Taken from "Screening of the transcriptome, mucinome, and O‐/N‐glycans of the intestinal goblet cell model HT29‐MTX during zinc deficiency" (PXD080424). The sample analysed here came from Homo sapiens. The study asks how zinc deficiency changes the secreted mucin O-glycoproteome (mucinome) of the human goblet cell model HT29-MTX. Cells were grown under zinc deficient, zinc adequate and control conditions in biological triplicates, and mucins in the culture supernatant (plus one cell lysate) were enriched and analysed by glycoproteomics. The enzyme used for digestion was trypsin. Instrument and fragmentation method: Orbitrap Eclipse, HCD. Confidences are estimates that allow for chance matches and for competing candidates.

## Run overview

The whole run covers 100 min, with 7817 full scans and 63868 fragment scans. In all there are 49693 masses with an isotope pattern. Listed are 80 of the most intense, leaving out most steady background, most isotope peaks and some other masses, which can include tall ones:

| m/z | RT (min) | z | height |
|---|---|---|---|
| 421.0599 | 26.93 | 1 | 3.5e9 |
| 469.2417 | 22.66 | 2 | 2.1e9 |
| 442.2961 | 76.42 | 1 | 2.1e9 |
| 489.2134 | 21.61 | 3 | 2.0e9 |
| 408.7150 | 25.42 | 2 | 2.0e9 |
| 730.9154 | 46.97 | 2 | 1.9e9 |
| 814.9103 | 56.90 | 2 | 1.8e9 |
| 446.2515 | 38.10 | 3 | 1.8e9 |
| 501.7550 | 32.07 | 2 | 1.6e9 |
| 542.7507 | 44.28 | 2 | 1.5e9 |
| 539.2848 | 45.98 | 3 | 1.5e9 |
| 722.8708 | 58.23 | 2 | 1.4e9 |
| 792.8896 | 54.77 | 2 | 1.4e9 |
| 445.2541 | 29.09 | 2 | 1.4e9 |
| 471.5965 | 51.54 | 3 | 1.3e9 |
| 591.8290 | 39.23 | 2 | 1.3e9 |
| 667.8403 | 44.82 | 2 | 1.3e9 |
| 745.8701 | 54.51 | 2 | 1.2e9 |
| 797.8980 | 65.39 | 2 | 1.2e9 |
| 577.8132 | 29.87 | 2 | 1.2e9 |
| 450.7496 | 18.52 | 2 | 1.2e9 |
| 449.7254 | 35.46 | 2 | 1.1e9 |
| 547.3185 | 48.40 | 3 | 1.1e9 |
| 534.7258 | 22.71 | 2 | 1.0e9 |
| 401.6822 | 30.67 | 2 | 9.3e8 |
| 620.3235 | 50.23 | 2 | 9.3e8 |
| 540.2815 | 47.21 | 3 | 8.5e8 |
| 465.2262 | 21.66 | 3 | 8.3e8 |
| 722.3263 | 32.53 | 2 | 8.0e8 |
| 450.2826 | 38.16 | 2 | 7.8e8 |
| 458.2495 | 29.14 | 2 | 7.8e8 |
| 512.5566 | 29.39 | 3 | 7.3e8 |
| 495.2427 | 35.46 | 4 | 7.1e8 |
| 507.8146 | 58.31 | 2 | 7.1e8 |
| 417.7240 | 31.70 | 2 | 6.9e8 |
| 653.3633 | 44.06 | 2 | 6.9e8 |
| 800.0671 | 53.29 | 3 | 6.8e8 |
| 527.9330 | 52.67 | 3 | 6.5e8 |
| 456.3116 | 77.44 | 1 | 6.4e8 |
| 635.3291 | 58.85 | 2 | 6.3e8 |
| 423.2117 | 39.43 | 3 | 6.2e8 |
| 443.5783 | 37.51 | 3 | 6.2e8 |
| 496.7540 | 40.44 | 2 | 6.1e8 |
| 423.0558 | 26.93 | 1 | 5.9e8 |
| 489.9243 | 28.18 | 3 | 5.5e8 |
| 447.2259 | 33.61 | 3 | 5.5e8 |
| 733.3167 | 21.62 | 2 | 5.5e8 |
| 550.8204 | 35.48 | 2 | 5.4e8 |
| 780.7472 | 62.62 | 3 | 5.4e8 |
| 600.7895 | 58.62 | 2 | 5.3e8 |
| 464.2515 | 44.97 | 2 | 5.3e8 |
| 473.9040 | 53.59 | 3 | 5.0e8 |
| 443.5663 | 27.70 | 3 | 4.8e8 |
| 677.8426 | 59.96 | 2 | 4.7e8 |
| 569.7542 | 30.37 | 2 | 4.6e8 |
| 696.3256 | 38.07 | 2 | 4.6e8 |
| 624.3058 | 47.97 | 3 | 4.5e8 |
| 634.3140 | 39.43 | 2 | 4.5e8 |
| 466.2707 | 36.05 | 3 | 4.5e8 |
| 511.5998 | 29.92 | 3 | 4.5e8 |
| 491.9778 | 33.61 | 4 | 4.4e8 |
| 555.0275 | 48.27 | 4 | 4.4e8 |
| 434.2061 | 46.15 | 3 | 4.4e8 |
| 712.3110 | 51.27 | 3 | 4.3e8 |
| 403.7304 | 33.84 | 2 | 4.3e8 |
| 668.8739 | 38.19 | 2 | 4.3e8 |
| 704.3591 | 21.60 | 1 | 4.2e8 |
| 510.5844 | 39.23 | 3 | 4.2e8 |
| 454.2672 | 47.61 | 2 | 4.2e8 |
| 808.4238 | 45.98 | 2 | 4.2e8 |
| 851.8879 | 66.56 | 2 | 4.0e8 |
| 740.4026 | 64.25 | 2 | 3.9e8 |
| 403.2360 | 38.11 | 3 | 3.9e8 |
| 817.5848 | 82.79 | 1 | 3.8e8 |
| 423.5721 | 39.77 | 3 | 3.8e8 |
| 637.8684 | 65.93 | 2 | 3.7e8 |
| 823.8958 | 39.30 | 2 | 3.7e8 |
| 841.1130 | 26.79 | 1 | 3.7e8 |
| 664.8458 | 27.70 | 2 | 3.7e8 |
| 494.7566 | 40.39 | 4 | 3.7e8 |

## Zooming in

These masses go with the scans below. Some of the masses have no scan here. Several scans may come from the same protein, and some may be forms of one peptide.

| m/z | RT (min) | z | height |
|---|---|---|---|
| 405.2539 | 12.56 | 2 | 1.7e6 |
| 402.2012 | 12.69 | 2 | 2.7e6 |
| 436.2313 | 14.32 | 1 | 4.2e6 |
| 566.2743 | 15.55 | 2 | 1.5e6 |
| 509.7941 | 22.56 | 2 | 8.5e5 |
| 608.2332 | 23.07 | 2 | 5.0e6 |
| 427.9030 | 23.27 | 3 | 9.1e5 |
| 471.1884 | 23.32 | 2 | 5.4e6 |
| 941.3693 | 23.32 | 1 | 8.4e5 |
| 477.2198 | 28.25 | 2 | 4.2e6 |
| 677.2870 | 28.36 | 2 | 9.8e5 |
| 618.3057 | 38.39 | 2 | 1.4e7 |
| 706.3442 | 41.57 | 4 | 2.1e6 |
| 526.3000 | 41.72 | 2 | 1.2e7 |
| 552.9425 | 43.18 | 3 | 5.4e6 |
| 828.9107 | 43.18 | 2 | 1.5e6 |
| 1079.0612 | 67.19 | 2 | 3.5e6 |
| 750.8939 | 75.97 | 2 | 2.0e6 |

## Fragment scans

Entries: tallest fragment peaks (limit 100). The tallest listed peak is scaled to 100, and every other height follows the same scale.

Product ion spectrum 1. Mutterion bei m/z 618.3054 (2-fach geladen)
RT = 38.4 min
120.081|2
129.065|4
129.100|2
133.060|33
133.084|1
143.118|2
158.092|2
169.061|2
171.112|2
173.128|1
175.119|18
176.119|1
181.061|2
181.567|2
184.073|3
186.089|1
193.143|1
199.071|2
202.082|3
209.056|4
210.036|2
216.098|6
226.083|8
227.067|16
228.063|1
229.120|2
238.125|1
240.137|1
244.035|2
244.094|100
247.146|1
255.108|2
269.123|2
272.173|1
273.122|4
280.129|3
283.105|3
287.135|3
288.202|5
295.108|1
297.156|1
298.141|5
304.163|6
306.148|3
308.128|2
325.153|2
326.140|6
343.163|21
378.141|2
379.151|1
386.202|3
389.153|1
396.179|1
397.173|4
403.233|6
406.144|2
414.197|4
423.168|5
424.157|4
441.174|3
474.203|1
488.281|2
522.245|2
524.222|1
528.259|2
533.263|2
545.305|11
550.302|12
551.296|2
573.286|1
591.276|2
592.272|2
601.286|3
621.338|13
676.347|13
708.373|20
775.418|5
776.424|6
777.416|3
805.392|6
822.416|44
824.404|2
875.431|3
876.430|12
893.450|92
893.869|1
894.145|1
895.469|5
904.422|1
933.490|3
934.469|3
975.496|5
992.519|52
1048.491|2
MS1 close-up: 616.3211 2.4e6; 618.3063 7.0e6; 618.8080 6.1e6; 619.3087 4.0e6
Top hit: DQVANSAFVER (99%)
Source protein: Heat shock protein HSP 90-alpha (HSP90AA1, P07900)
Identified fragments: 175.119 [y1], 304.163 [y2], 403.233 [y3], 550.302 [y4], 621.338 [y5], 708.373 [y6], 822.416 [y7], 893.450 [y8], 992.519 [y9], 244.094 [b2], 343.163 [b3], 414.197 [b4], 158.092 [y1-NH3], 287.135 [y2-NH3], 386.202 [y3-NH3], 805.392 [y7-NH3], 875.431 [y8-H2O], 876.430 [y8-NH3], 975.496 [y9-NH3], 226.083 [b2-H2O], 227.067 [b2-NH3], 325.153 [b3-H2O], 326.140 [b3-NH3], 397.173 [b4-NH3], 216.098 [a2], 143.118 [internal-VA-CO], 171.112 [internal-VA], 184.073 [internal-NS-H2O], 186.089 [internal-AN], 202.082 [internal-NS], 229.120 [internal-VE], 247.146 [internal-FV], 255.108 [internal-ANS-H2O], 273.122 [internal-ANS], 306.148 [internal-SAF], 120.081 [imm. F]

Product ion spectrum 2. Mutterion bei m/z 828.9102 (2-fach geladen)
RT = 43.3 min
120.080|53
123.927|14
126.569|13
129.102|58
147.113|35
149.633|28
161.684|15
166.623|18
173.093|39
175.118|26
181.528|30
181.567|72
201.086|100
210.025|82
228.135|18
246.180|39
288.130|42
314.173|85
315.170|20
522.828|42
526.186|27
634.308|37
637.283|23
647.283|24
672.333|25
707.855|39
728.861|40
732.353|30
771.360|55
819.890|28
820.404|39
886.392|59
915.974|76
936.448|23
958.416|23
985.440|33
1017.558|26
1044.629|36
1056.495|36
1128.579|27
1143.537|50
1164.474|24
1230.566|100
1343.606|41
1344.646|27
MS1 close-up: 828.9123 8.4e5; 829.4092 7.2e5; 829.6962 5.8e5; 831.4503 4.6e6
Top hit: EALLSSAVDHGSDEVK (99%)
Source protein: T-complex protein 1 subunit beta (CCT2, P78371)
Identified fragments: 147.113 [y1], 246.180 [y2], 634.308 [y6], 771.360 [y7], 886.392 [y8], 985.440 [y9], 1056.495 [y10], 1143.537 [y11], 1230.566 [y12], 672.333 [y13++], 728.861 [y14++], 201.086 [b2], 314.173 [b3], 129.102 [y1-H2O], 173.093 [a2], 819.890 [precursor-H2O++], 820.404 [precursor-NH3++]

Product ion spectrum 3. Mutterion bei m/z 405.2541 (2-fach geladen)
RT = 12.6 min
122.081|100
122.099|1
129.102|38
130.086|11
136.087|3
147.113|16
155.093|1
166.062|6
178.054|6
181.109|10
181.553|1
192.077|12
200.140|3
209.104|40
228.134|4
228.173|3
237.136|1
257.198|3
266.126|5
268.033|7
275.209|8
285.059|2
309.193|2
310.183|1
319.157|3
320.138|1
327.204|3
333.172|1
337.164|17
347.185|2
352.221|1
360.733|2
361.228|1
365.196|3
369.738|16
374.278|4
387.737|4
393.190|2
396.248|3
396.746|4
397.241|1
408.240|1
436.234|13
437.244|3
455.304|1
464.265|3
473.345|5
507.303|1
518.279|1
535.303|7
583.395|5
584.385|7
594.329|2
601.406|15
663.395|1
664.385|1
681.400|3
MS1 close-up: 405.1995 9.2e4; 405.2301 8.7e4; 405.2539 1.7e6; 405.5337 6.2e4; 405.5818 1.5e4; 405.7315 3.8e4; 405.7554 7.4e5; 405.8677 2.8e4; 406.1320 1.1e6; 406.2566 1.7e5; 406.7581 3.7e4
Top hit: AHQVVKK (99%)
Source protein: Syntenin-2 (SDCBP2, Q9H190)
Identified fragments: 147.113 [y1], 275.209 [y2], 374.278 [y3], 473.345 [y4], 601.406 [y5], 369.738 [y6++], 209.104 [b2], 337.164 [b3], 436.234 [b4], 535.303 [b5], 663.395 [b6], 129.102 [y1-H2O], 130.086 [y1-NH3], 257.198 [y2-H2O], 584.385 [y5-NH3], 361.228 [y6-NH3++], 319.157 [b3-H2O], 320.138 [b3-NH3], 518.279 [b5-NH3], 181.109 [a2], 408.240 [a4], 507.303 [a5], 396.248 [precursor-H2O++], 396.746 [precursor-NH3++], 200.140 [internal-QV-CO], 228.134 [internal-QV], 228.173 [internal-VK], 266.126 [internal-HQ], 327.204 [internal-QVV], 365.196 [internal-HQV], 464.265 [internal-HQVV]

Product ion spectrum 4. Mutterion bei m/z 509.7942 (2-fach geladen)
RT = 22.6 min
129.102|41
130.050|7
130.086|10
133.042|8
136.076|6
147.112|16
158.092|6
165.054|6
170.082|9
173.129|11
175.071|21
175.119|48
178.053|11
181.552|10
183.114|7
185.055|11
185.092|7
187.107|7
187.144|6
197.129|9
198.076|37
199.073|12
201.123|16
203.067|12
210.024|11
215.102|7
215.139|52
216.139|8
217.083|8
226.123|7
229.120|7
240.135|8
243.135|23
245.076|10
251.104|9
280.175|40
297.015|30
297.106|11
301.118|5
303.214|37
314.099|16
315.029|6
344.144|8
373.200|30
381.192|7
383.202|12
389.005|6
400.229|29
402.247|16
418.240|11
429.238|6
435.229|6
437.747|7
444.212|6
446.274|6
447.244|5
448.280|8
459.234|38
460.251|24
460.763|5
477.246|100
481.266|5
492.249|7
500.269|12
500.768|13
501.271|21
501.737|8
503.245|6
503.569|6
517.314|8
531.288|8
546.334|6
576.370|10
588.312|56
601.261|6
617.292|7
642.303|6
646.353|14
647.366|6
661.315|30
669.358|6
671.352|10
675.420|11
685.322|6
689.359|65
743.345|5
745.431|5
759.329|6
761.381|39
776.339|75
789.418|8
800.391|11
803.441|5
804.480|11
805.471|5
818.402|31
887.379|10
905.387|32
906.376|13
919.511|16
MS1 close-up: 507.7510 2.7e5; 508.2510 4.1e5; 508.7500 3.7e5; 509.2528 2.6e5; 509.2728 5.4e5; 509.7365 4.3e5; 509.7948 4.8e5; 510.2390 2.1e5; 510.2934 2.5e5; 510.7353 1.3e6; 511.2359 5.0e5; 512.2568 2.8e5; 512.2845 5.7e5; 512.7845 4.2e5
Top hit: VDEVKSTIK (90%)
Source protein: Large ribosomal subunit protein uL1 (RPL10A, P62906)
Identified fragments: 147.112 [y1], 448.280 [y4], 576.370 [y5], 804.480 [y7], 919.511 [y8], 215.102 [b2], 344.144 [b3], 129.102 [y1-H2O], 130.086 [y1-NH3], 280.175 [y5-NH3++], 187.107 [a2]

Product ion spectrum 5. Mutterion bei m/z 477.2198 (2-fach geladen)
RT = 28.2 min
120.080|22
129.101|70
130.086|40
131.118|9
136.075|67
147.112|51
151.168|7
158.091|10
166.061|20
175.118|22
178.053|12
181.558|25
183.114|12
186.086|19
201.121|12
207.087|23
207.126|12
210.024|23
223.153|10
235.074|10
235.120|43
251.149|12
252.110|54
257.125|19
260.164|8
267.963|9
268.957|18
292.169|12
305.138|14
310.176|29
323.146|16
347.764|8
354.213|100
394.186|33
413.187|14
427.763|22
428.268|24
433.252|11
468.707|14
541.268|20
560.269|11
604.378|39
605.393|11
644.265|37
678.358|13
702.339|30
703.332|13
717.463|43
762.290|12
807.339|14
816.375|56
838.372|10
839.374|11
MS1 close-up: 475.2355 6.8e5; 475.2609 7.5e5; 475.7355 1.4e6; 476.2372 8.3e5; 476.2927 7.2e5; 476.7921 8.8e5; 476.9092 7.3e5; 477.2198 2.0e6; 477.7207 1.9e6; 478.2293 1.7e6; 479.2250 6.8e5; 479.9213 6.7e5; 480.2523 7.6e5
Top hit: HNAAFCYK (99%)
Source protein: Sorbitol dehydrogenase (SORD, Q00796)
Identified fragments: 147.112 [y1], 310.176 [y2], 413.187 [y3], 702.339 [y6], 816.375 [y7], 252.110 [b2], 323.146 [b3], 394.186 [b4], 644.265 [b6], 807.339 [b7], 129.101 [y1-H2O], 130.086 [y1-NH3], 292.169 [y2-H2O], 305.138 [b3-H2O], 468.707 [precursor-NH3++], 257.125 [internal-NAA], 120.080 [imm. F], 136.075 [imm. Y]

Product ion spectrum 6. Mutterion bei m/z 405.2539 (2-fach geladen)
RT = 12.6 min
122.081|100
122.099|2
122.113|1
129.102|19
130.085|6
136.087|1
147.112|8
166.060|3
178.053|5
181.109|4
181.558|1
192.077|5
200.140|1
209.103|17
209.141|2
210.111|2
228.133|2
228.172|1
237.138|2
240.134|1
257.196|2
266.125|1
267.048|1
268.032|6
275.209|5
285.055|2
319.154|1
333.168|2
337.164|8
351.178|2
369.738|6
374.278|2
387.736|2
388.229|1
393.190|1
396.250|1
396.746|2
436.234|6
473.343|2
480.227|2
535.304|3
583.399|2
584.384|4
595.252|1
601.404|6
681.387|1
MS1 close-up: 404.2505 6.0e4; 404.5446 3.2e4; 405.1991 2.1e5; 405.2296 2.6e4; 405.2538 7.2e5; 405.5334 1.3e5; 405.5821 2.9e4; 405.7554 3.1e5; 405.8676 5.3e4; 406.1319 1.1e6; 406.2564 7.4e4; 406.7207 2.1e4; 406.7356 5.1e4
The same precursor as scan 3 and at about the same time. Shared peaks include that scan's b4, b5, y1, y2, y3, y4, y5 and y6++.
Top hit: AHQVVKK (99%)
Source protein: Syntenin-2 (SDCBP2, Q9H190)
Identified fragments: 147.112 [y1], 275.209 [y2], 374.278 [y3], 473.343 [y4], 601.404 [y5], 369.738 [y6++], 209.103 [b2], 337.164 [b3], 436.234 [b4], 535.304 [b5], 129.102 [y1-H2O], 130.085 [y1-NH3], 257.196 [y2-H2O], 584.384 [y5-NH3], 319.154 [b3-H2O], 181.109 [a2], 396.250 [precursor-H2O++], 396.746 [precursor-NH3++]

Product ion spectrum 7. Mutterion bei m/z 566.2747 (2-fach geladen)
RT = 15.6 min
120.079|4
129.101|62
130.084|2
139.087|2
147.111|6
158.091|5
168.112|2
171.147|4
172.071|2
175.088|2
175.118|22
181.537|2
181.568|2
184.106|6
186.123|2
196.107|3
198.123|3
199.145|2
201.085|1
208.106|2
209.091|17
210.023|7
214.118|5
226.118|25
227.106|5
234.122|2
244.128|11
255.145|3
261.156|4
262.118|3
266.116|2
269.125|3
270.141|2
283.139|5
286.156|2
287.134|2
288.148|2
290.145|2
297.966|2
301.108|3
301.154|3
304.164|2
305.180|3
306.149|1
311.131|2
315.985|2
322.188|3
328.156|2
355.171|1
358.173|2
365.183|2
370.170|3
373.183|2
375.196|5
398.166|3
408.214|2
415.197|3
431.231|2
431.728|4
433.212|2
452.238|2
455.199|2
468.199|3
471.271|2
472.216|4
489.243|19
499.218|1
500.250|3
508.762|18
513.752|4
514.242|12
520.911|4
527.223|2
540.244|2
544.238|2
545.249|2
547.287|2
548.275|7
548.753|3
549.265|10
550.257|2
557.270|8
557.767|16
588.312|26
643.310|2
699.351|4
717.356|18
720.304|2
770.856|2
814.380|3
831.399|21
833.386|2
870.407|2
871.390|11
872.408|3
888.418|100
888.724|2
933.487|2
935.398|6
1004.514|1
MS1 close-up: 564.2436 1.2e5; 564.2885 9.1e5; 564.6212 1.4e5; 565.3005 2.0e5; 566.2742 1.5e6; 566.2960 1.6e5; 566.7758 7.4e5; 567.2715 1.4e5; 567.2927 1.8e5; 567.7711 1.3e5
Top hit: DKGNEVNAER (99%)
Source protein: Beta-1,4-galactosyltransferase 4 (B4GALT4, O60513)
Identified fragments: 175.118 [y1], 304.164 [y2], 375.196 [y3], 489.243 [y4], 588.312 [y5], 717.356 [y6], 831.399 [y7], 888.418 [y8], 508.762 [y9++], 244.128 [b2], 301.154 [b3], 415.197 [b4], 544.238 [b5], 643.310 [b6], 158.091 [y1-NH3], 286.156 [y2-H2O], 287.134 [y2-NH3], 358.173 [y3-NH3], 472.216 [y4-NH3], 699.351 [y6-H2O], 814.380 [y7-NH3], 870.407 [y8-H2O], 871.390 [y8-NH3], 500.250 [y9-NH3++], 226.118 [b2-H2O], 227.106 [b2-NH3], 283.139 [b3-H2O], 398.166 [b4-NH3], 370.170 [b7-H2O++], 557.270 [precursor-H2O++], 557.767 [precursor-NH3++], 172.071 [internal-GN], 186.123 [internal-KG], 214.118 [internal-VN]

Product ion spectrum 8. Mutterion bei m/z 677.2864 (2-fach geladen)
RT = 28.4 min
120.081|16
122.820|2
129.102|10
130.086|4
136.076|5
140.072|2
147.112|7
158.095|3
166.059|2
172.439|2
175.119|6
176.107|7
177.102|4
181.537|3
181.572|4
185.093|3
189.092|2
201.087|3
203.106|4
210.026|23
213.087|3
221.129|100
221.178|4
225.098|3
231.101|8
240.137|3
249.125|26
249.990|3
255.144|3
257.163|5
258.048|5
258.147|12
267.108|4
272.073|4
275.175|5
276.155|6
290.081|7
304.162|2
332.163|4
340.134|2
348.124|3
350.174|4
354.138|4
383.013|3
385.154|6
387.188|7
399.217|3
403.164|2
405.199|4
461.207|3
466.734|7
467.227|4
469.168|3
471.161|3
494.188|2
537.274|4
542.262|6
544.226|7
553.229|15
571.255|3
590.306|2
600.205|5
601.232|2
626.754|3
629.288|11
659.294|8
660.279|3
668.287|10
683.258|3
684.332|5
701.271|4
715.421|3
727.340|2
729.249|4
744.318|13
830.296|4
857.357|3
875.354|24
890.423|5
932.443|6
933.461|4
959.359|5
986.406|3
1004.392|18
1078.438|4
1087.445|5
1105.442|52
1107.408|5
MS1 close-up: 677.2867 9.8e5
Top hit: TFTEMDSHEEK (99%)
Source protein: Coatomer subunit delta (ARCN1, P48444)
Identified fragments: 147.112 [y1], 276.155 [y2], 405.199 [y3], 542.262 [y4], 629.288 [y5], 744.318 [y6], 875.354 [y7], 1004.392 [y8], 1105.442 [y9], 553.229 [y9++], 626.754 [y10++], 249.125 [b2], 350.174 [b3], 129.102 [y1-H2O], 130.086 [y1-NH3], 258.147 [y2-H2O], 387.188 [y3-H2O], 857.357 [y7-H2O], 986.406 [y8-H2O], 494.188 [y8-NH3++], 1087.445 [y9-H2O], 544.226 [y9-H2O++], 332.163 [b3-H2O], 461.207 [b4-H2O], 221.129 [a2], 668.287 [precursor-H2O++], 225.098 [internal-SH], 267.108 [internal-HE], 354.138 [internal-SHE], 469.168 [internal-DSHE], 120.081 [imm. F]

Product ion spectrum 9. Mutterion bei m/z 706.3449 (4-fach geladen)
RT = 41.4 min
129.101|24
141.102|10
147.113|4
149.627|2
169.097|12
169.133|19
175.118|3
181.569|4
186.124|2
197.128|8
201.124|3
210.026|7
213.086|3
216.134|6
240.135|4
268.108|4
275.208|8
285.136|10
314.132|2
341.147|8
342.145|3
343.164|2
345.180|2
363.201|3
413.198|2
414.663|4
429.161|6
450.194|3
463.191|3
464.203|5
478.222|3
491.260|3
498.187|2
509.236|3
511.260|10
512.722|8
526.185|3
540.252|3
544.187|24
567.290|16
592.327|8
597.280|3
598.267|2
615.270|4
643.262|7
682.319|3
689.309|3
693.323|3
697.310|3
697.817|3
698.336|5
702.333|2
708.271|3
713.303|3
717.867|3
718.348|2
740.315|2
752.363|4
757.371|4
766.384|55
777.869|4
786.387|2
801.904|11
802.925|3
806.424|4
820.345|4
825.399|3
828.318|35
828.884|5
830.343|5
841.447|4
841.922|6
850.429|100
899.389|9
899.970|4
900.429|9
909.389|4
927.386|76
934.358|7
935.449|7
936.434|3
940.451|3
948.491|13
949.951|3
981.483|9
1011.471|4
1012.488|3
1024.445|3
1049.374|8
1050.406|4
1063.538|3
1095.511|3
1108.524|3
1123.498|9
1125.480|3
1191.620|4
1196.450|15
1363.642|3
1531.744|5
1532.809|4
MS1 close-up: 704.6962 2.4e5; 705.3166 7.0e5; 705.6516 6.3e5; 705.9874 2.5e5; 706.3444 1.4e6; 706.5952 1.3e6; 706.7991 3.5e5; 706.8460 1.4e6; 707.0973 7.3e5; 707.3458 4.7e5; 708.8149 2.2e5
Top hit: FHPDTDDVPVPAPAGDQKEVDTSEKK (99%)
Source protein: Nucleobindin-1 (NUCB1, Q02818)
Identified fragments: 147.113 [y1], 275.208 [y2], 592.327 [y5], 806.424 [y7], 1191.620 [y10], 717.867 [y13++], 1531.744 [y14], 766.384 [y14++], 511.260 [y14+++], 801.904 [y15++], 850.429 [y16++], 567.290 [y16+++], 899.970 [y17++], 948.491 [y18++], 285.136 [b2], 598.267 [b5], 713.303 [b6], 828.318 [b7], 414.663 [b7++], 927.386 [b8], 464.203 [b8++], 1024.445 [b9], 512.722 [b9++], 1123.498 [b10], 129.101 [y1-H2O], 345.180 [y6-H2O++], 757.371 [y14-H2O++], 841.922 [y16-NH3++], 909.389 [b8-H2O], 935.449 [b18-H2O++], 899.389 [a8], 1095.511 [a10], 141.102 [internal-PA-CO], 169.097 [internal-PA], 169.133 [internal-VP-CO], 197.128 [internal-VP], 213.086 [internal-PD], 240.135 [internal-APA], 341.147 [internal-PAGD], 429.161 [internal-PDTD], 509.236 [internal-PAPAGD], 544.187 [internal-PDTDD], 643.262 [internal-PDTDDV]

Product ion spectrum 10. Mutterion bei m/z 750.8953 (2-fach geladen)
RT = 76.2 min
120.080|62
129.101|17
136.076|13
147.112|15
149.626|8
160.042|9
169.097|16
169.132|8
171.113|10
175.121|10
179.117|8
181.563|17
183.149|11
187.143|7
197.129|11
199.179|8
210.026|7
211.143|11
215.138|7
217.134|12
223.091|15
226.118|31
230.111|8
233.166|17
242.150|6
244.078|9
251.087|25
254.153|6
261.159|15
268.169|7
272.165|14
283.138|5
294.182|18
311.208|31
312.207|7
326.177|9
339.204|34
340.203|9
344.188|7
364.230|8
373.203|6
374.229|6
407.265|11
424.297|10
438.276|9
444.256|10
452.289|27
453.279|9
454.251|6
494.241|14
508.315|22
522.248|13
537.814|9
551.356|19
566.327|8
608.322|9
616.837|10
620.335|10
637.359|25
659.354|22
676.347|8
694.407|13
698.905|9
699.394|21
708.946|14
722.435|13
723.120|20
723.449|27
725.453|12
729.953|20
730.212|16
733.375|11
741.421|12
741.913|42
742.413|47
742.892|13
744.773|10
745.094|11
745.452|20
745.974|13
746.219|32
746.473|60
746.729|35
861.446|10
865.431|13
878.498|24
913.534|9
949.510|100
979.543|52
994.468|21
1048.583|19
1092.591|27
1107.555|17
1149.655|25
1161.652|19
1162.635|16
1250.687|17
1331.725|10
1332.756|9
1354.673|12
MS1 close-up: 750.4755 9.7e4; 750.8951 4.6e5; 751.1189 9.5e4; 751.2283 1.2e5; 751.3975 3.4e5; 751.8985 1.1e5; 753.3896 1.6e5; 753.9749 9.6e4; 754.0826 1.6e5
Top hit: FCTGLTQIETLFK (99%)
Source protein: Creatine kinase B-type (CKB, P12277)
Identified fragments: 147.112 [y1], 294.182 [y2], 407.265 [y3], 508.315 [y4], 637.359 [y5], 878.498 [y7], 979.543 [y8], 1149.655 [y10], 1250.687 [y11], 251.087 [b2], 522.248 [b5], 1354.673 [b12], 129.101 [y1-H2O], 620.335 [y5-NH3], 537.814 [y9-H2O++], 566.327 [y10-H2O++], 616.837 [y11-H2O++], 223.091 [a2], 494.241 [a5], 120.080 [imm. F]

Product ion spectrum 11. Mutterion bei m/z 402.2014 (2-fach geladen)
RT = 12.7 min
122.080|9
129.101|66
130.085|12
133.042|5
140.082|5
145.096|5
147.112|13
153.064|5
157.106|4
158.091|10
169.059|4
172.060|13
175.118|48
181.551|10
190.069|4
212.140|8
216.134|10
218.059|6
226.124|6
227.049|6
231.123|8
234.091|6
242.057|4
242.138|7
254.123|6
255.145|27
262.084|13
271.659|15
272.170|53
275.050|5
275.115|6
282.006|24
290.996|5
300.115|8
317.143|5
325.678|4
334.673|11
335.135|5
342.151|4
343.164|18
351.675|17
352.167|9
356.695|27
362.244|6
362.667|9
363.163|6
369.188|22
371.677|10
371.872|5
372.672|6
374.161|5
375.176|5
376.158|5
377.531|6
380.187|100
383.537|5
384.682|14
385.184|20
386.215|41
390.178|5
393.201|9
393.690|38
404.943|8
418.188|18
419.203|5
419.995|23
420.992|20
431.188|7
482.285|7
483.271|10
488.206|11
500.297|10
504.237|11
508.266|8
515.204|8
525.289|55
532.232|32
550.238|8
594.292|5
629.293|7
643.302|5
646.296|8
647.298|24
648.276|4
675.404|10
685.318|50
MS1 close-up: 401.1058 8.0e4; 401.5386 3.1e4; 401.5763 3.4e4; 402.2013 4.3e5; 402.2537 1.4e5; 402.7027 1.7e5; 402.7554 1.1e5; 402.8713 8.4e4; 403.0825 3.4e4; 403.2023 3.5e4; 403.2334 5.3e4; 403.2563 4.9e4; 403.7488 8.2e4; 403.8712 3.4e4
Top hit: unidentified

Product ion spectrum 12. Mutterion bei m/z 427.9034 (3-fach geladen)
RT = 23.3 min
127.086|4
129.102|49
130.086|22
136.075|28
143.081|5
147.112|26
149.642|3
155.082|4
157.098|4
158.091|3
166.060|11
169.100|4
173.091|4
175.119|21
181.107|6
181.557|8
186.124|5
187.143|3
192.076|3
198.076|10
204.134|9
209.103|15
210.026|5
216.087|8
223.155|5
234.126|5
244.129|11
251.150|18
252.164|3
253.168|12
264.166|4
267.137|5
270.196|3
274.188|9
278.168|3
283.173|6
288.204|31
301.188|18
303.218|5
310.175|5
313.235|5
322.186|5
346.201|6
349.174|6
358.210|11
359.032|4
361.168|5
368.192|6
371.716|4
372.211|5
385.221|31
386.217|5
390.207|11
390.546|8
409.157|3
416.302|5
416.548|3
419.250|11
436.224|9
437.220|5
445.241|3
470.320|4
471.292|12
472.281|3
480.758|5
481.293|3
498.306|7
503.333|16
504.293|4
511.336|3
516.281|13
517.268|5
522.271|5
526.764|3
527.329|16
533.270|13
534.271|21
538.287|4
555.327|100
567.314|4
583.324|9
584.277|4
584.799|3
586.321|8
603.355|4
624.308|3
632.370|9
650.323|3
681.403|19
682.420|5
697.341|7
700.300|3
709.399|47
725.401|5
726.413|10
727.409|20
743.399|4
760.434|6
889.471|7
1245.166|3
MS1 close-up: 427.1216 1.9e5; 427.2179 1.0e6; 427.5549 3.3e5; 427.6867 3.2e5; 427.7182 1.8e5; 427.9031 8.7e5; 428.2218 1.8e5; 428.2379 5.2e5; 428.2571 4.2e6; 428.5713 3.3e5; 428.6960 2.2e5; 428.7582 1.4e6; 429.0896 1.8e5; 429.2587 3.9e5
Top hit: LHAAEQESLKR (99%)
Source protein: Alpha-1,3-mannosyl-glycoprotein 4-beta-N-acetylglucosaminyltransferase B (MGAT4B, Q9UQ53)
Identified fragments: 175.119 [y1], 303.218 [y2], 416.302 [y3], 503.333 [y4], 252.164 [y4++], 632.370 [y5], 760.434 [y6], 889.471 [y7], 445.241 [y7++], 480.758 [y8++], 516.281 [y9++], 584.799 [y10++], 390.207 [y10+++], 251.150 [b2], 322.186 [b3], 522.271 [b5], 650.323 [b6], 158.091 [y1-NH3], 743.399 [y6-NH3], 371.716 [y6-H2O++], 372.211 [y6-NH3++], 223.155 [a2]
Likely co-fragmented peptide: LRDLGPGK (2+), giving 147.112 [y1], 204.134 [y2], 301.188 [y3], 358.210 [y4], 385.221 [b3], 471.292 [y5], 498.306 [b4], 555.327 [b5], 586.321 [y6], 709.399 [b7]

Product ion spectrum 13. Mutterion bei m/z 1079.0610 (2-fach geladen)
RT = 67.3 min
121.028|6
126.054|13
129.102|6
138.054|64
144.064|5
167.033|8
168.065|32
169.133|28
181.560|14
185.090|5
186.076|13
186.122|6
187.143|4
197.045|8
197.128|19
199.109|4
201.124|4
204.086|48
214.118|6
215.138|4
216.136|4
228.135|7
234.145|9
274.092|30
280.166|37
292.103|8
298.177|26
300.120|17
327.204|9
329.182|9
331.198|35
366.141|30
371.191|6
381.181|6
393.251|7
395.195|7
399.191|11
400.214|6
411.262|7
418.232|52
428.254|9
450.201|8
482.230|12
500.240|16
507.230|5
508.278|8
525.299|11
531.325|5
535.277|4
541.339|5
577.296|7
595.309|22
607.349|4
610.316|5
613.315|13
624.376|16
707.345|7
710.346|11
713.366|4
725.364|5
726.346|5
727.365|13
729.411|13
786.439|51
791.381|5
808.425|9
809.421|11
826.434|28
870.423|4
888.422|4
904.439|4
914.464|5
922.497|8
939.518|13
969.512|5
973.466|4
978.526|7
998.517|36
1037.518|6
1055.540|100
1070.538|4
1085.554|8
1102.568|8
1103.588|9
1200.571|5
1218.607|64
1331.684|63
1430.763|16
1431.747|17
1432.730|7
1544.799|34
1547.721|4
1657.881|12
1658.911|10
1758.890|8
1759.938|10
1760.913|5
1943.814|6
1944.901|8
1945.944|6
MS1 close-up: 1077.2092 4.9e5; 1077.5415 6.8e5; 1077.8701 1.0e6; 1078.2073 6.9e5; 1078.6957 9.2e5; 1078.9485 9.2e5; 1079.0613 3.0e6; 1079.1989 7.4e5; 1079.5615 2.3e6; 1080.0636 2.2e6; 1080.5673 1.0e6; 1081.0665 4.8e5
Top hit: no confident match

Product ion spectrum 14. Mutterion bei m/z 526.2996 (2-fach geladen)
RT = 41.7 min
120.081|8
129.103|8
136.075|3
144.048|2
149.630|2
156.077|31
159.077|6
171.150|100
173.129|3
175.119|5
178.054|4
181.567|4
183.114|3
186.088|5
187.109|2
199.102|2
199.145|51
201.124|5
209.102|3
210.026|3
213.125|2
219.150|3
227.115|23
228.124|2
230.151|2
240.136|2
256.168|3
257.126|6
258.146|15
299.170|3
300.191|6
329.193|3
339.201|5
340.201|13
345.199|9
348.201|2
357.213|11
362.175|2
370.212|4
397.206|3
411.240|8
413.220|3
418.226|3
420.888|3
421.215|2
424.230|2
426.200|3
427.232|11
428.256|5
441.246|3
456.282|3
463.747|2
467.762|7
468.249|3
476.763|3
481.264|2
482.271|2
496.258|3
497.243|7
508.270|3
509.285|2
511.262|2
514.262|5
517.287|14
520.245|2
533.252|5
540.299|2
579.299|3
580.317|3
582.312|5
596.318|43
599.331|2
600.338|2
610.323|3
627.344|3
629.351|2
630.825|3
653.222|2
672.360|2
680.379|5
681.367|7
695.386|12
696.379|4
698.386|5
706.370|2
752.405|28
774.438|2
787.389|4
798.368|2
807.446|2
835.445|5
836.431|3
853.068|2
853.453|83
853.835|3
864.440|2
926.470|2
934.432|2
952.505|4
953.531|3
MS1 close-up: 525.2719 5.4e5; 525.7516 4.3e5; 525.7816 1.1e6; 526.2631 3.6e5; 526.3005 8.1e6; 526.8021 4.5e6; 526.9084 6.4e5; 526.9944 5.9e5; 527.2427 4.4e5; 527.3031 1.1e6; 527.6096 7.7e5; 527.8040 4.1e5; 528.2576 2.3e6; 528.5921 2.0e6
Top hit: VSLQYTGKR (85%)
Source protein: Titin (TTN, Q8WZ42)
Identified fragments: 175.119 [y1], 752.405 [y6], 476.763 [y8++], 187.109 [b2], 300.191 [b3], 428.256 [b4], 467.762 [y8-H2O++], 468.249 [y8-NH3++], 517.287 [precursor-H2O++], 136.075 [imm. Y]

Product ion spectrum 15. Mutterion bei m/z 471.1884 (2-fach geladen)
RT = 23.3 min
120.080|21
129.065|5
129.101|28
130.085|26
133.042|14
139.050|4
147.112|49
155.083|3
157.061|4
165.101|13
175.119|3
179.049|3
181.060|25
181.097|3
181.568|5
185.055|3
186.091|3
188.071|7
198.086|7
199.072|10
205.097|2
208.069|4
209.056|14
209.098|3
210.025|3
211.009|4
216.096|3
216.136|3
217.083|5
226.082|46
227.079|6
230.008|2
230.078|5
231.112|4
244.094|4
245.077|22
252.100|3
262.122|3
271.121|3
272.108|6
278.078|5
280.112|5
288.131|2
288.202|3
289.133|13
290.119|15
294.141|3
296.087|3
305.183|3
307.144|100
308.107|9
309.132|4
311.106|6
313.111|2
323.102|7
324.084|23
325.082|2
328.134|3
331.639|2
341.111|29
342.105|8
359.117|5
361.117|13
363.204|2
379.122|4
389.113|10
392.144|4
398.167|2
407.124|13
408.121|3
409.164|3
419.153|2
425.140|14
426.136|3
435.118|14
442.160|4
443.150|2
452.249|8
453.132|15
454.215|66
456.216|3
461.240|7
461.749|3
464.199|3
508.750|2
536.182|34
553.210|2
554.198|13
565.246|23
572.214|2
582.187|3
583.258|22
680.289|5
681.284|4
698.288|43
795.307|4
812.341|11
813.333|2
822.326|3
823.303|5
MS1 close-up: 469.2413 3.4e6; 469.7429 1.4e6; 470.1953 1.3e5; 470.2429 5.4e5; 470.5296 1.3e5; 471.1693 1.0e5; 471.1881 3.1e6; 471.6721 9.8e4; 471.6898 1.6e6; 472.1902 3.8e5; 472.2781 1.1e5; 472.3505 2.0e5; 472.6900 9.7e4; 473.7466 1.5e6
Top hit: ENDEFC(cam)K (99%)
Source protein: Sorbitol dehydrogenase (SORD, Q00796)
Identified fragments: 147.112 [y1], 307.144 [y2], 454.215 [y3], 583.258 [y4], 698.288 [y5], 812.341 [y6], 244.094 [b2], 359.117 [b3], 130.085 [y1-NH3], 289.133 [y2-H2O], 290.119 [y2-NH3], 565.246 [y4-H2O], 795.307 [y6-NH3], 226.082 [b2-H2O], 341.111 [b3-H2O], 216.096 [a2], 217.083 [internal-DE-CO], 230.078 [internal-ND], 245.077 [internal-DE], 280.112 [internal-FC(cam)-CO], 308.107 [internal-FC(cam)], 392.144 [internal-DEF], 120.080 [imm. F]

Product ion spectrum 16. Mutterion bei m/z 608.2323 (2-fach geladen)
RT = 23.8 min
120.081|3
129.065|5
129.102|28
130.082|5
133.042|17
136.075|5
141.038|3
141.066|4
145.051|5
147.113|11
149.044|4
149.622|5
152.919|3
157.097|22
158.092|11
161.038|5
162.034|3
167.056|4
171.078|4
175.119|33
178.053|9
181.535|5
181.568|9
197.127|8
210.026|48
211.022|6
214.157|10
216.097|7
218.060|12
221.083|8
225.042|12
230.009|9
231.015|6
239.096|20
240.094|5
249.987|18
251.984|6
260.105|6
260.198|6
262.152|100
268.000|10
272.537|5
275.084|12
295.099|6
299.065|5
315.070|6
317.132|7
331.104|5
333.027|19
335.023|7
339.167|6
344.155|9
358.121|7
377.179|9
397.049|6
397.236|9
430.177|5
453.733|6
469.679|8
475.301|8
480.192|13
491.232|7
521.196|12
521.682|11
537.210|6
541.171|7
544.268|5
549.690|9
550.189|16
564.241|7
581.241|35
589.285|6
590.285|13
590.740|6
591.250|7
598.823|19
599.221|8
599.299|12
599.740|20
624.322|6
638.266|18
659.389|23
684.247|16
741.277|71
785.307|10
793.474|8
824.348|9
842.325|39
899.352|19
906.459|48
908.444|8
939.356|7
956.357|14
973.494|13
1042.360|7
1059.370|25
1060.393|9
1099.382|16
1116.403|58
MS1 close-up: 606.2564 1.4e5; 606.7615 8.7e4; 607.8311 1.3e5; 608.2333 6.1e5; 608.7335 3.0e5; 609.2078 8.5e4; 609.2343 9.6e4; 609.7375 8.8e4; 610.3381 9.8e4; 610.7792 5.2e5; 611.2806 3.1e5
Top hit: unidentified

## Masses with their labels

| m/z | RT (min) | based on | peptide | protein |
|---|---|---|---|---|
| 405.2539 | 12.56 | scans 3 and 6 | AHQVVKK | SDCBP2 |
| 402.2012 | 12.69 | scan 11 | not assigned | - |
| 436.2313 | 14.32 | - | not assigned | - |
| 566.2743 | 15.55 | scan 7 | DKGNEVNAER | B4GALT4 |
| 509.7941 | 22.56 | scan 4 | VDEVKSTIK | RPL10A |
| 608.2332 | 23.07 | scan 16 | not assigned | - |
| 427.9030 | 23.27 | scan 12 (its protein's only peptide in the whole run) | LHAAEQESLKR | MGAT4B (rests on one peptide) |
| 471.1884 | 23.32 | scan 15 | ENDEFC(cam)K | SORD |
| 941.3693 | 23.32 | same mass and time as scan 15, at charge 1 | ENDEFC(cam)K | SORD |
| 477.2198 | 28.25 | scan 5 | HNAAFCYK | SORD |
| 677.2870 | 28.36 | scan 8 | TFTEMDSHEEK | ARCN1 |
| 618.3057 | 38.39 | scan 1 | DQVANSAFVER | HSP90AA1 |
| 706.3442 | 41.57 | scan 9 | FHPDTDDVPVPAPAGDQKEVDTSEKK | NUCB1 |
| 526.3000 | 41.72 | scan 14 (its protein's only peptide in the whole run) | VSLQYTGKR | TTN (rests on one peptide) |
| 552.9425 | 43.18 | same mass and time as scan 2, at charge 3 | EALLSSAVDHGSDEVK | CCT2 |
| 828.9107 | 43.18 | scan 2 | EALLSSAVDHGSDEVK | CCT2 |
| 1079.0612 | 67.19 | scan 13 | not assigned | - |
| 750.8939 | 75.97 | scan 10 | FCTGLTQIETLFK | CKB |

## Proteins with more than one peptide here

- Scans 5 and 15: 2 peptides of Sorbitol dehydrogenase (SORD, Q00796). These scans cover residues 101-107 and 135-142 of its 357 residues.